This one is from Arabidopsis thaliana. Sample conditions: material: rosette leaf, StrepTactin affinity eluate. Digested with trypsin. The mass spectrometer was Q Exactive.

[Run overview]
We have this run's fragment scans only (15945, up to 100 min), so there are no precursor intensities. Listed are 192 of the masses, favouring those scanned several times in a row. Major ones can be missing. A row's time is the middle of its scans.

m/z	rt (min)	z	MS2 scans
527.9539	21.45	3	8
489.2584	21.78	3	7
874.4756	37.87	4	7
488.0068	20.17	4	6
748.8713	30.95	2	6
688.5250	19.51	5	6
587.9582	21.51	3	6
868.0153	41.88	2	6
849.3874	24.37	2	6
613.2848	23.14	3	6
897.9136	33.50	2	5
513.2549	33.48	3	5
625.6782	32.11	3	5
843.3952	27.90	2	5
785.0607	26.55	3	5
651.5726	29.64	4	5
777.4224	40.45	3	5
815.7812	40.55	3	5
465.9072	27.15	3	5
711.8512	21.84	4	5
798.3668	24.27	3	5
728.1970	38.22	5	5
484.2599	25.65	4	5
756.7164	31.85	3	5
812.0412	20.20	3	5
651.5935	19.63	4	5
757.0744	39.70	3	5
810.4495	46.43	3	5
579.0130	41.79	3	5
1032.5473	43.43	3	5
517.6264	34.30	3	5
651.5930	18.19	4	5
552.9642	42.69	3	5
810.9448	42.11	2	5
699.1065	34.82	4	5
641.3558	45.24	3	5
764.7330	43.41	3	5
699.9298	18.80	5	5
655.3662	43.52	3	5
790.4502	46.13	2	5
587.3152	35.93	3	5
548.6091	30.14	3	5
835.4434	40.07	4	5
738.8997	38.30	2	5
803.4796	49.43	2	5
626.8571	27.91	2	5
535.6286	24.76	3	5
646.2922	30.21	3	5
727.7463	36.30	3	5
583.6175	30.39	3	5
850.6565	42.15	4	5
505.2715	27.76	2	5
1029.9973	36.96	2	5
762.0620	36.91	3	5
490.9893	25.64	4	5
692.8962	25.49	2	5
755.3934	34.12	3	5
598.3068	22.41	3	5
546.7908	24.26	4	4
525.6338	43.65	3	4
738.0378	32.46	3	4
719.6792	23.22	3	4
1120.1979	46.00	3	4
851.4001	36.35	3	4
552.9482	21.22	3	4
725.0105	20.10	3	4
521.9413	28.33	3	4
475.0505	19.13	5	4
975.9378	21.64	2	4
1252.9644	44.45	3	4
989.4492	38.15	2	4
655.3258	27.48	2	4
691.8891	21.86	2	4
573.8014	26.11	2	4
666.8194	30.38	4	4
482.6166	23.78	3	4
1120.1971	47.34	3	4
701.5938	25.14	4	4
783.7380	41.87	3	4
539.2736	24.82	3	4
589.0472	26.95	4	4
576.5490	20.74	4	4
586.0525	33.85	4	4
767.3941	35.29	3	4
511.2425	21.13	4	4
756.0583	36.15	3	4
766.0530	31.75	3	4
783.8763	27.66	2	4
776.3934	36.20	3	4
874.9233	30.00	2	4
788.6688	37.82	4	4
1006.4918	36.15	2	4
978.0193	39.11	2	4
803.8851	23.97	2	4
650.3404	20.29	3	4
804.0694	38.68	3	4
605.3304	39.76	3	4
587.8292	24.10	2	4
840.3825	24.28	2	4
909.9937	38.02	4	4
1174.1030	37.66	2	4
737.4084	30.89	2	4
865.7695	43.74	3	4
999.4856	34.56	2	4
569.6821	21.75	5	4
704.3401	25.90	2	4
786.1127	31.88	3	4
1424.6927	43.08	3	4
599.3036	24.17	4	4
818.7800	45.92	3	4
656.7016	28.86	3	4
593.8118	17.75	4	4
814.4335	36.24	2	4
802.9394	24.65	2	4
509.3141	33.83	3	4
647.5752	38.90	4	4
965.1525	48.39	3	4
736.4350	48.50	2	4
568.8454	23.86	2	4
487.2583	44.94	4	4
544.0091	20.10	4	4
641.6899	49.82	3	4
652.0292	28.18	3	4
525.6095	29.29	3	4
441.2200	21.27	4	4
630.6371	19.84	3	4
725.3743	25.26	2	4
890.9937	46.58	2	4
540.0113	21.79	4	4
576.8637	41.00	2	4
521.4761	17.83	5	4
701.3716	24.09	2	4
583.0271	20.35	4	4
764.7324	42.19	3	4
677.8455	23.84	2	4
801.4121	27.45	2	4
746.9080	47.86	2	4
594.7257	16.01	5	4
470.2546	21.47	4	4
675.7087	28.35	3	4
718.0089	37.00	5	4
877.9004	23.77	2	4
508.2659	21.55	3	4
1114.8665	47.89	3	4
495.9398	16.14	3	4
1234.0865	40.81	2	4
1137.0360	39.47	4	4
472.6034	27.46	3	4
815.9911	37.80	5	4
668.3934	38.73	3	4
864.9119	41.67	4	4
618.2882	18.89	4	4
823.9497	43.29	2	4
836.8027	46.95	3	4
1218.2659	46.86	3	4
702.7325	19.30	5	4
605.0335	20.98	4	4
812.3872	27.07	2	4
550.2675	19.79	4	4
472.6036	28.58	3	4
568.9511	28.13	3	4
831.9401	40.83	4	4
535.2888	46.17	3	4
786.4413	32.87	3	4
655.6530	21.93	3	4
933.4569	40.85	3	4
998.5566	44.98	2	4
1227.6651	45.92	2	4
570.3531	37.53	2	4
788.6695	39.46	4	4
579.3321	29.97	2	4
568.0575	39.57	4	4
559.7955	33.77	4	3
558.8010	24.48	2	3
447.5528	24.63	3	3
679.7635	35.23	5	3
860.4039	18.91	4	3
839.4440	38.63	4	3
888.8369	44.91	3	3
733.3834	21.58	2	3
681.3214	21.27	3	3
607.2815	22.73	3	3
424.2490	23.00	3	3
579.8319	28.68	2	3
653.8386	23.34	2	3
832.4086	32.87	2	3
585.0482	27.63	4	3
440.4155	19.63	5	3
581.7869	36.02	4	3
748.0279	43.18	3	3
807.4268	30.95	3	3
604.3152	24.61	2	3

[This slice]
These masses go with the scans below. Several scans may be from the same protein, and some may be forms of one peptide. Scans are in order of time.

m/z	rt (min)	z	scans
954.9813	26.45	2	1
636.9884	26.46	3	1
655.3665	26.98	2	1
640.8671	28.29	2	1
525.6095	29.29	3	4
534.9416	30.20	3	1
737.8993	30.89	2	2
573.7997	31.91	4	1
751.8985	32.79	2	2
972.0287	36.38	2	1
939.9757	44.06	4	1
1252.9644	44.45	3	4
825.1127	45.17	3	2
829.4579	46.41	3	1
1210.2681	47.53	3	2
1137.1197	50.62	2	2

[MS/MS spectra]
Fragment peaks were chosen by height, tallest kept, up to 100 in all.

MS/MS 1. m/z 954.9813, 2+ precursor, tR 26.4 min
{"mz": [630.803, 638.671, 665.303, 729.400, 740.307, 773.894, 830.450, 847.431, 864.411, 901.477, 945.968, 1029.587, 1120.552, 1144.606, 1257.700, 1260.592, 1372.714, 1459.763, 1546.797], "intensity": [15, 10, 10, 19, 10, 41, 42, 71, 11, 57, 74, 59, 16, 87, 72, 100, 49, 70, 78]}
Interpretation: SQFSSDLDKATQNQLAR
Posterior probability: 99%
Lower-ranked matches: -
Peak identities: 729.400 = y6, 830.450 = y7, 901.477 = y8, 1029.587 = y9, 1144.606 = y10, 1257.700 = y11, 1372.714 = y12, 1459.763 = y13, 1546.797 = y14, 773.894 = y14++, 847.431 = y15++, 945.968 = parent-H2O++

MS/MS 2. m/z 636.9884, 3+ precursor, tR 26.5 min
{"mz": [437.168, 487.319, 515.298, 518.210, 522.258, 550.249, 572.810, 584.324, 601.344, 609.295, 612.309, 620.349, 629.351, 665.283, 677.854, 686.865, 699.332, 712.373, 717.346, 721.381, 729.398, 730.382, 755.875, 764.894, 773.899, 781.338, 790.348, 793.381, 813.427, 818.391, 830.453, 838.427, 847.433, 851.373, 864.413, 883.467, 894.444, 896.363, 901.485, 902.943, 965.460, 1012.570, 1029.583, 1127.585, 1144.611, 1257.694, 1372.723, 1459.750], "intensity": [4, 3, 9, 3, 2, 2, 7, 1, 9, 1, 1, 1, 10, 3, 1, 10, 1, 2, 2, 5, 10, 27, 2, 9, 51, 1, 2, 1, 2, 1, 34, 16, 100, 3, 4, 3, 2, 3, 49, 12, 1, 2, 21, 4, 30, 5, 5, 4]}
Same neutral mass as scan 1, in a different charge state and at about the same time. The peaks in common include scan 1's y8, y9, y10, y11, y12, y13, y14++ and y15++.
Interpretation: SQFSSDLDKATQNQLAR
Posterior probability: 99%
Lower-ranked matches: -
Peak identities: 601.344 = y5, 729.398 = y6, 830.453 = y7, 901.485 = y8, 1029.583 = y9, 515.298 = y9++, 1144.611 = y10, 572.810 = y10++, 1257.694 = y11, 629.351 = y11++, 1372.723 = y12, 686.865 = y12++, 1459.750 = y13, 730.382 = y13++, 773.899 = y14++, 847.433 = y15++, 584.324 = y5-NH3, 712.373 = y6-NH3, 813.427 = y7-NH3, 1127.585 = y10-NH3, 620.349 = y11-H2O++, 677.854 = y12-H2O++, 721.381 = y13-H2O++, 764.894 = y14-H2O++, 838.427 = y15-H2O++, 902.943 = y16-NH3++, 437.168 = internal FSSD

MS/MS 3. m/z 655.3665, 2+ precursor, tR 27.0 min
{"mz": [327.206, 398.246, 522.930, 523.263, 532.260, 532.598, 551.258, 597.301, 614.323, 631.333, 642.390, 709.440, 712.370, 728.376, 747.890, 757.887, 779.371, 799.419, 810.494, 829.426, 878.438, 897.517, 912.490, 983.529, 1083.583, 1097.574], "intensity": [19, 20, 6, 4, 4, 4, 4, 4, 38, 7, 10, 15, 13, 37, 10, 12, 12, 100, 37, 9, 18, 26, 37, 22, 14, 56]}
Interpretation: VINALANPID(cam)GR
Posterior probability: 70%
Lower-ranked matches: something unlisted, probability 30%
Peak identities: 614.323 = y5, 728.376 = y6, 799.419 = y7, 912.490 = y8, 983.529 = y9, 1097.574 = y10, 327.206 = b3, 398.246 = b4, 597.301 = y5-NH3

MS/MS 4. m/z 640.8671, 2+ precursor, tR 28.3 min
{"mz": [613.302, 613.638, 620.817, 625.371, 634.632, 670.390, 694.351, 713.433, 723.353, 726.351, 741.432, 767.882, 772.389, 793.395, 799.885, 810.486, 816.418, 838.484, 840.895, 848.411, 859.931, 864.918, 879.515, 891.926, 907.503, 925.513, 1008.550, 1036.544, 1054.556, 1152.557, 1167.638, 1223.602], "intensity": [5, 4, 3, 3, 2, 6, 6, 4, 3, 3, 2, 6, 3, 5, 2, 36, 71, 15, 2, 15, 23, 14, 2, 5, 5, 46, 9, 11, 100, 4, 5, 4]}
Interpretation: LIES(fo)PAPGIISR
Posterior probability: 65%
Lower-ranked matches: LIESPAPGIIS(fo)R, probability 25%; something unlisted, probability 10%
Same sequence; the site is what is uncertain.
Peak identities for the leading candidate: 713.433 = y7, 810.486 = y8, 925.513 = y9, 1054.556 = y10, 1167.638 = y11, 625.371 = y6-NH3, 907.503 = y9-H2O, 1036.544 = y10-H2O

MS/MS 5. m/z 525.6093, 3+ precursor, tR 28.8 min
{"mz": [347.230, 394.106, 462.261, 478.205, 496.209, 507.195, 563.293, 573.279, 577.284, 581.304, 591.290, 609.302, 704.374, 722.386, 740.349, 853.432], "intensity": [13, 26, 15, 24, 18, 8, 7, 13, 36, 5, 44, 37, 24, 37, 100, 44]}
Interpretation: EQHTLIIYDDLSK
Posterior probability: 99%
Lower-ranked matches: -
Peak identities: 347.230 = y3, 462.261 = y4, 577.284 = y5, 740.349 = y6, 853.432 = y7, 609.302 = b5, 722.386 = b6, 478.205 = b4-H2O, 591.290 = b5-H2O, 704.374 = b6-H2O, 581.304 = a5

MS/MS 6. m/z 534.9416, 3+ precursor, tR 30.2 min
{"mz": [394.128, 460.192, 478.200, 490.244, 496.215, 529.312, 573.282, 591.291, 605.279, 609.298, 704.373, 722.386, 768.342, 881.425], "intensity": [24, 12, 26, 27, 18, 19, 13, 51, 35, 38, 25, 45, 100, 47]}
Relative to scan 5, this peptide measures about 28.00 Da heavier. Recurring here: that scan's b5 and b6. Moved by the same mass: that scan's y5 to 605.279, y6 to 768.342, y7 to 881.425.
Interpretation: EQHTLIIYDDLS(fo)K
Posterior probability: 85%
Lower-ranked matches: something unlisted, probability 15%
Peak identities: 605.279 = y5, 768.342 = y6, 881.425 = y7, 496.215 = b4, 609.298 = b5, 722.386 = b6, 478.200 = b4-H2O, 591.291 = b5-H2O, 704.373 = b6-H2O, 394.128 = internal YDD

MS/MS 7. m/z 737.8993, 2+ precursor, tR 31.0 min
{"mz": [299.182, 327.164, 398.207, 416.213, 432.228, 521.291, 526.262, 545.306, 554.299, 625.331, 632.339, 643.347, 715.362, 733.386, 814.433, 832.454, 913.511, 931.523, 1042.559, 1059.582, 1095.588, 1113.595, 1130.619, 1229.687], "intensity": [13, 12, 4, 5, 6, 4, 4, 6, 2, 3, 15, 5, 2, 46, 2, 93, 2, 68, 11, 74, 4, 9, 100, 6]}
Interpretation: ASSVAQVVTSLQER
Posterior probability: 99%
Lower-ranked matches: -
Peak identities: 545.306 = y4, 632.339 = y5, 733.386 = y6, 832.454 = y7, 931.523 = y8, 1059.582 = y9, 1130.619 = y10, 1229.687 = y11, 416.213 = b5, 643.347 = b7, 913.511 = y8-H2O, 1042.559 = y9-NH3, 521.291 = y9-H2O++, 1113.595 = y10-NH3, 327.164 = b4-H2O, 398.207 = b5-H2O, 526.262 = b6-H2O, 625.331 = b7-H2O

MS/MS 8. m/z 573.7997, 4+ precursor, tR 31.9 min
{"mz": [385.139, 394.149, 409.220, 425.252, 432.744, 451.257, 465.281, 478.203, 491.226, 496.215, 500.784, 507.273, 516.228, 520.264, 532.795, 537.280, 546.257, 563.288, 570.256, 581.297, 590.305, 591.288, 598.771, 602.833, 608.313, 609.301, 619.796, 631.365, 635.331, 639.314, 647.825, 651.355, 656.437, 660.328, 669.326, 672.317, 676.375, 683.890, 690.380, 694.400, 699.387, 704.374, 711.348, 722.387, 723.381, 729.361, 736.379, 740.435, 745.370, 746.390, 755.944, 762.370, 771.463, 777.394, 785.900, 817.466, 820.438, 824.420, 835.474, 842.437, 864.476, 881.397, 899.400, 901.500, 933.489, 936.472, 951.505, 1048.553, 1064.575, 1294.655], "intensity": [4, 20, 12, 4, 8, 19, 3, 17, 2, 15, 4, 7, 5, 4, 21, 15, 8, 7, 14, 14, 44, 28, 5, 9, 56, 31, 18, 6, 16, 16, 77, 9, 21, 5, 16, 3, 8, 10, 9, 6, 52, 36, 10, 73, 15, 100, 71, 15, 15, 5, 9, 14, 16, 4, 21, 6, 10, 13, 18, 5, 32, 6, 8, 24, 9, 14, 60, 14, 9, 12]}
Relative to scan 5, the neutral mass is about 717.36 Da heavier. Recurring here: that scan's b5 and b6. Moved by the same mass: that scan's y3 to 1064.575 (y9 here), y5 to 1294.655 (y11 here).
Interpretation: EQHTLIIYDDLSKQAQAYR
Posterior probability: 99%
Lower-ranked matches: -
Peak identities: 409.220 = y3, 537.280 = y4, 608.313 = y5, 736.379 = y6, 864.476 = y7, 432.744 = y7++, 951.505 = y8, 1064.575 = y9, 532.795 = y9++, 590.305 = y10++, 1294.655 = y11, 647.825 = y11++, 729.361 = y12++, 785.900 = y13++, 842.437 = y14++, 496.215 = b4, 609.301 = b5, 722.387 = b6, 835.474 = b7, 933.489 = y8-H2O, 581.297 = y10-H2O++, 639.314 = y11-NH3++, 777.394 = y13-NH3++, 478.203 = b4-H2O, 591.288 = b5-H2O, 704.374 = b6-H2O, 817.466 = b7-H2O, 465.281 = internal HTLI

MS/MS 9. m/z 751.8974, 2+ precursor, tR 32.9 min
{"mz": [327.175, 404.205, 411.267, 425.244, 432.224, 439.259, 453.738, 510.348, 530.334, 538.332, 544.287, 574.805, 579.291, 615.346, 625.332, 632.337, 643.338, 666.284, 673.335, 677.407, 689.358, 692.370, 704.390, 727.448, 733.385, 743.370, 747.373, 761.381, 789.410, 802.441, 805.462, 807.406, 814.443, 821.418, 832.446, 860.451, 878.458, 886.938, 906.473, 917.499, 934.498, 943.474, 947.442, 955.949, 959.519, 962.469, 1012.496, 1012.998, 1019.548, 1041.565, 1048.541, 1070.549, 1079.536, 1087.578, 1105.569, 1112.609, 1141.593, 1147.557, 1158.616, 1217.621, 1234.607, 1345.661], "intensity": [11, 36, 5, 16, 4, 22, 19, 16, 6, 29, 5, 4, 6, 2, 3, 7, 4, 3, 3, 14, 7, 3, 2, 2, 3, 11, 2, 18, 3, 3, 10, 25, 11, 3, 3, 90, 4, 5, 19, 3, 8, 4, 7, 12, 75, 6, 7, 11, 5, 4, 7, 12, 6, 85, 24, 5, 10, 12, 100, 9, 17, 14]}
Relative to scan 7, the neutral mass is about 28.00 Da heavier. Shared peaks include scan 7's b7 and y5. Shifted by that mass: scan 7's y6 to 761.381, y7 to 860.451, y8 to 959.519, y9 to 1087.578, y10 to 1158.616.
Interpretation: ASSVAQVVT(fo)SLQER
Posterior probability: 85%
Lower-ranked matches: something unlisted, probability 15%
Peak identities: 432.224 = y3, 632.337 = y5, 761.381 = y6, 860.451 = y7, 959.519 = y8, 1087.578 = y9, 544.287 = y9++, 1158.616 = y10, 643.338 = b7, 1070.549 = y9-NH3, 1141.593 = y10-NH3, 625.332 = b7-H2O, 615.346 = a7

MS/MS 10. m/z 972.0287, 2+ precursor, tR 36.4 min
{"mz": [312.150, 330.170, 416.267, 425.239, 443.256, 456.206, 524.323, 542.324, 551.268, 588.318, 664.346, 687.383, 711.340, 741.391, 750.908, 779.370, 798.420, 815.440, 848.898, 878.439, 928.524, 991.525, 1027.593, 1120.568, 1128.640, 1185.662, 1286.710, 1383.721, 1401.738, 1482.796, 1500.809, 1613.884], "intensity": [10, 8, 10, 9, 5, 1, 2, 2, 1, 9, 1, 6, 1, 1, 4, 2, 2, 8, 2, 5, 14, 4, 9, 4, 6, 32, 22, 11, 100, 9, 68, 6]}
Interpretation: EVTIVN(deam)TGTVLQVGDGIAR
Posterior probability: 99%
Lower-ranked matches: -
Peak identities: 416.267 = y4, 588.318 = y6, 687.383 = y7, 815.440 = y8, 928.524 = y9, 1027.593 = y10, 1128.640 = y11, 1185.662 = y12, 1286.710 = y13, 1401.738 = y14, 1500.809 = y15, 750.908 = y15++, 1613.884 = y16, 330.170 = b3, 443.256 = b4, 542.324 = b5, 798.420 = y8-NH3, 1383.721 = y14-H2O, 1482.796 = y15-H2O, 425.239 = b4-H2O

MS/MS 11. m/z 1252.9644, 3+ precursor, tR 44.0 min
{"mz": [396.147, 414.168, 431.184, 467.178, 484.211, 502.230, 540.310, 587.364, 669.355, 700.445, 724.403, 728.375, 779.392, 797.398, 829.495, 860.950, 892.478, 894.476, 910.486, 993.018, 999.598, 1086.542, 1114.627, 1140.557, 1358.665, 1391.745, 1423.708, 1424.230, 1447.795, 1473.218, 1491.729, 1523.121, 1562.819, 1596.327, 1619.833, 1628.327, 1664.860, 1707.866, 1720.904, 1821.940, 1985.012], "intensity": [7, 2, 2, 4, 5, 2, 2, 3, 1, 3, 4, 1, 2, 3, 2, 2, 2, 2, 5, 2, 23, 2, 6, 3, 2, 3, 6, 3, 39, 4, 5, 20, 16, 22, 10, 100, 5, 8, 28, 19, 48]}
Interpretation: QSQSAPLTVEEQIM(ox)TIYTGTN(deam)GYLDGLEIGQVRK
Posterior probability: 90%
Lower-ranked matches: -
Peak identities: 587.364 = y5, 700.445 = y6, 829.495 = y7, 999.598 = y9, 1114.627 = y10, 1447.795 = y13, 724.403 = y13++, 1562.819 = y14, 1720.904 = y16, 860.950 = y16++, 1821.940 = y17, 1985.012 = y18, 993.018 = y18++, 1358.665 = y24++, 1628.327 = y29++, 431.184 = b4, 502.230 = b5, 1596.327 = y29-CH4SO++, 1619.833 = y29-NH3++, 414.168 = b4-NH3, 484.211 = b5-H2O, 894.476 = b9-H2O

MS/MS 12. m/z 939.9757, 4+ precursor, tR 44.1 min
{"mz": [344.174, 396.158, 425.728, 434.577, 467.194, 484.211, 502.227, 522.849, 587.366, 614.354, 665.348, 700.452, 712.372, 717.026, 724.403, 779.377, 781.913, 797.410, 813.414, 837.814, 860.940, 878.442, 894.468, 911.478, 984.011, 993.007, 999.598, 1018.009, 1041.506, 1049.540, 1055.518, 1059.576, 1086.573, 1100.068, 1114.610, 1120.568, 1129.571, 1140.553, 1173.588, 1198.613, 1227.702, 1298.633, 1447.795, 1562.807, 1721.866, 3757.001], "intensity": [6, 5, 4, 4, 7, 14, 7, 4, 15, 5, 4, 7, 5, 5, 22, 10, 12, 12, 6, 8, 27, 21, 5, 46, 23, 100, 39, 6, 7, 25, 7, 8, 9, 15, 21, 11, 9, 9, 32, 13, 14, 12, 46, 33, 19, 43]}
The same neutral mass as scan 11, at another charge and at about the same time. Shared peaks include that scan's y6, y9, y10, y13, y13++, y14, y16++ and y18++.
Interpretation: QSQSAPLTVEEQIM(ox)TIYTGTN(deam)GYLDGLEIGQVRK
Posterior probability: 99%
Lower-ranked matches: -
Peak identities: 587.366 = y5, 700.452 = y6, 999.598 = y9, 1114.610 = y10, 1227.702 = y11, 614.354 = y11++, 1447.795 = y13, 724.403 = y13++, 1562.807 = y14, 781.913 = y14++, 860.940 = y16++, 911.478 = y17++, 993.007 = y18++, 1049.540 = y19++, 1100.068 = y20++, 1173.588 = y21++, 502.227 = b5, 712.372 = b7, 813.414 = b8, 1041.506 = b10, 1298.633 = b12, 984.011 = y18-H2O++, 484.211 = b5-H2O, 894.468 = b9-H2O

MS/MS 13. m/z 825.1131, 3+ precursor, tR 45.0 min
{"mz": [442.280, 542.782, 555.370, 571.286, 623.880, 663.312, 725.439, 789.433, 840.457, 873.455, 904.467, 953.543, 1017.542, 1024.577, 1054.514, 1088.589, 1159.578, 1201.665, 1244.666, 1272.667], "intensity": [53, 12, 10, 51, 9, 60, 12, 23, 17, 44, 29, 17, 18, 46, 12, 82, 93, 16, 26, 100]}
Interpretation: (fo)-RSVYEPLQTGLIAIDSM(ox)IPIGR
Posterior probability: 30%
Lower-ranked matches: RS(fo)VYEPLQTGLIAIDSM(ox)IPIGR, probability 5%; something unlisted, probability 65%
Same sequence; the site is what is uncertain.
Peak identities for the leading candidate: 442.280 = y4, 555.370 = y5, 789.433 = y7, 904.467 = y8, 1017.542 = y9, 1088.589 = y10, 1201.665 = y11, 663.312 = b5, 873.455 = b7, 1159.578 = b10, 1272.667 = b11, 725.439 = y7-CH4SO, 953.543 = y9-CH4SO, 542.782 = b9-H2O++, 571.286 = b10-H2O++, 1244.666 = a11

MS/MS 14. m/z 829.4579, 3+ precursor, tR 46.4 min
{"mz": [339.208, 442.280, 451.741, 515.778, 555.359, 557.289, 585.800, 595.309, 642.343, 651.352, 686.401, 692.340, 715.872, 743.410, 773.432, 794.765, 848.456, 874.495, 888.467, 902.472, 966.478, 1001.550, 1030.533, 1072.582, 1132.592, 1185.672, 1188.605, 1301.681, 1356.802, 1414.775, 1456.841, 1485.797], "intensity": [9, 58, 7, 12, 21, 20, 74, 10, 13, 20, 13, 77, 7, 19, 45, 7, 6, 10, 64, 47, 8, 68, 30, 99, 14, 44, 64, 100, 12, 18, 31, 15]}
Interpretation: RSVYE(cam)PLQTGLIAIDSMIPIGR
Posterior probability: 40%
Lower-ranked matches: (cam)-RSVYEPLQTGLIAIDSMIPIGR, probability 30%; something unlisted, probability 30%
Same sequence; the site is what is uncertain.
Peak identities for the leading candidate: 442.280 = y4, 555.359 = y5, 686.401 = y6, 773.432 = y7, 888.467 = y8, 1001.550 = y9, 1072.582 = y10, 1185.672 = y11, 1456.841 = y14, 692.340 = b5, 902.472 = b7, 451.741 = b7++, 1030.533 = b8, 515.778 = b8++, 1188.605 = b10, 1301.681 = b11, 651.352 = b11++, 1414.775 = b12, 1485.797 = b13, 743.410 = b13++, 557.289 = b9-H2O++, 585.800 = b10-H2O++, 642.343 = b11-H2O++, 848.456 = b15-H2O++

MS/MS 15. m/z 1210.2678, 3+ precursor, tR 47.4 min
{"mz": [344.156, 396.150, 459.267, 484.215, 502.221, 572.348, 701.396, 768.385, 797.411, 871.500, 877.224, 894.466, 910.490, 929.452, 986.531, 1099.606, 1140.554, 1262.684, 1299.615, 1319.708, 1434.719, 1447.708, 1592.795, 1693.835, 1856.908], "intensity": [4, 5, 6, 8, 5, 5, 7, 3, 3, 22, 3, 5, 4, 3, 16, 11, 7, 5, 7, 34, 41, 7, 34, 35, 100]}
Relative to scan 11, this peptide measures about 128.09 Da lighter. The peaks in common include scan 11's b5. Moved by the same mass: that scan's y5 to 459.267 (y4 here), y6 to 572.348 (y5 here), y7 to 701.396 (y6 here), y9 to 871.500 (y8 here), y10 to 986.531 (y9 here).
Interpretation: QSQSAPLTVEEQIM(ox)TIYTGTN(deam)GYLDGLEIGQVR
Posterior probability: 90%
Lower-ranked matches: -
Peak identities: 459.267 = y4, 572.348 = y5, 701.396 = y6, 871.500 = y8, 986.531 = y9, 1099.606 = y10, 1262.684 = y11, 1319.708 = y12, 1434.719 = y13, 768.385 = y14++, 1592.795 = y15, 1693.835 = y16, 1856.908 = y17, 344.156 = b3, 502.221 = b5, 484.215 = b5-H2O, 894.466 = b9-H2O

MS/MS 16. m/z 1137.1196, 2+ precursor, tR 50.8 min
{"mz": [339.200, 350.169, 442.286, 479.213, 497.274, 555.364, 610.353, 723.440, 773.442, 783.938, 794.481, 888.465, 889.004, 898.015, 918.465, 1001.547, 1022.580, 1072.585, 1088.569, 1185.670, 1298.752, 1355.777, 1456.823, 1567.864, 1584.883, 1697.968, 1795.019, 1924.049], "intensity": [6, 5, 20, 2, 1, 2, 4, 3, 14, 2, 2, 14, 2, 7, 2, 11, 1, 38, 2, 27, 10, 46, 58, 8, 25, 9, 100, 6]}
Interpretation: SVYEPLQTGLIAIDSMIPIGR
Posterior probability: 99%
Lower-ranked matches: -
Peak identities: 555.364 = y5, 773.442 = y7, 888.465 = y8, 1001.547 = y9, 1072.585 = y10, 1185.670 = y11, 1298.752 = y12, 1355.777 = y13, 1456.823 = y14, 1584.883 = y15, 1697.968 = y16, 1795.019 = y17, 898.015 = y17++, 1924.049 = y18, 350.169 = b3, 479.213 = b4, 918.465 = b8, 1088.569 = b10, 1567.864 = y15-NH3, 783.938 = y15-H2O++, 889.004 = y17-H2O++, 497.274 = internal PLQTG

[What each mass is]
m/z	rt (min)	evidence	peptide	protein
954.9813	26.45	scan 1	SQFSSDLDKATQNQLAR	atpA
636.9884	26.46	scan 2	SQFSSDLDKATQNQLAR	atpA
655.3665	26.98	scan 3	VINALANPID(cam)GR (uncertain)	atpA, if the peptide is right
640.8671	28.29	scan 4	LIES(fo)PAPGIISR (site uncertain)	atpA
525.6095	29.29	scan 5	EQHTLIIYDDLSK	atpA
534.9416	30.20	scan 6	EQHTLIIYDDLS(fo)K	atpA
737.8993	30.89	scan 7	ASSVAQVVTSLQER	atpA
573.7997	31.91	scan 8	EQHTLIIYDDLSKQAQAYR	atpA
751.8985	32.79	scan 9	ASSVAQVVT(fo)SLQER	atpA
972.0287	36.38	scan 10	EVTIVN(deam)TGTVLQVGDGIAR	atpA
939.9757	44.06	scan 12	QSQSAPLTVEEQIM(ox)TIYTGTN(deam)GYLDGLEIGQVRK	atpA
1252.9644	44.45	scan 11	QSQSAPLTVEEQIM(ox)TIYTGTN(deam)GYLDGLEIGQVRK	atpA
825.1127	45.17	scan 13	(fo)-RSVYEPLQTGLIAIDSM(ox)IPIGR (only a guess)	atpA, if the peptide is right
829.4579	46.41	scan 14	RSVYE(cam)PLQTGLIAIDSMIPIGR (only a guess)	atpA, if the peptide is right
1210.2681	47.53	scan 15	QSQSAPLTVEEQIM(ox)TIYTGTN(deam)GYLDGLEIGQVR	atpA
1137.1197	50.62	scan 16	SVYEPLQTGLIAIDSMIPIGR	atpA

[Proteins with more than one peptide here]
- Scans 1, 2, 4, 5, 6, 7, 8, 9, 10, 11, 12, 15 and 16: 9 peptides of ATP synthase subunit alpha, chloroplastic (atpA, P56757). These scans cover residues 23-41, 129-140, 142-162, 203-216, 254-272, 397-413 and 423-456 of its 507 residues. Scans 3, 13 and 14 may belong here too.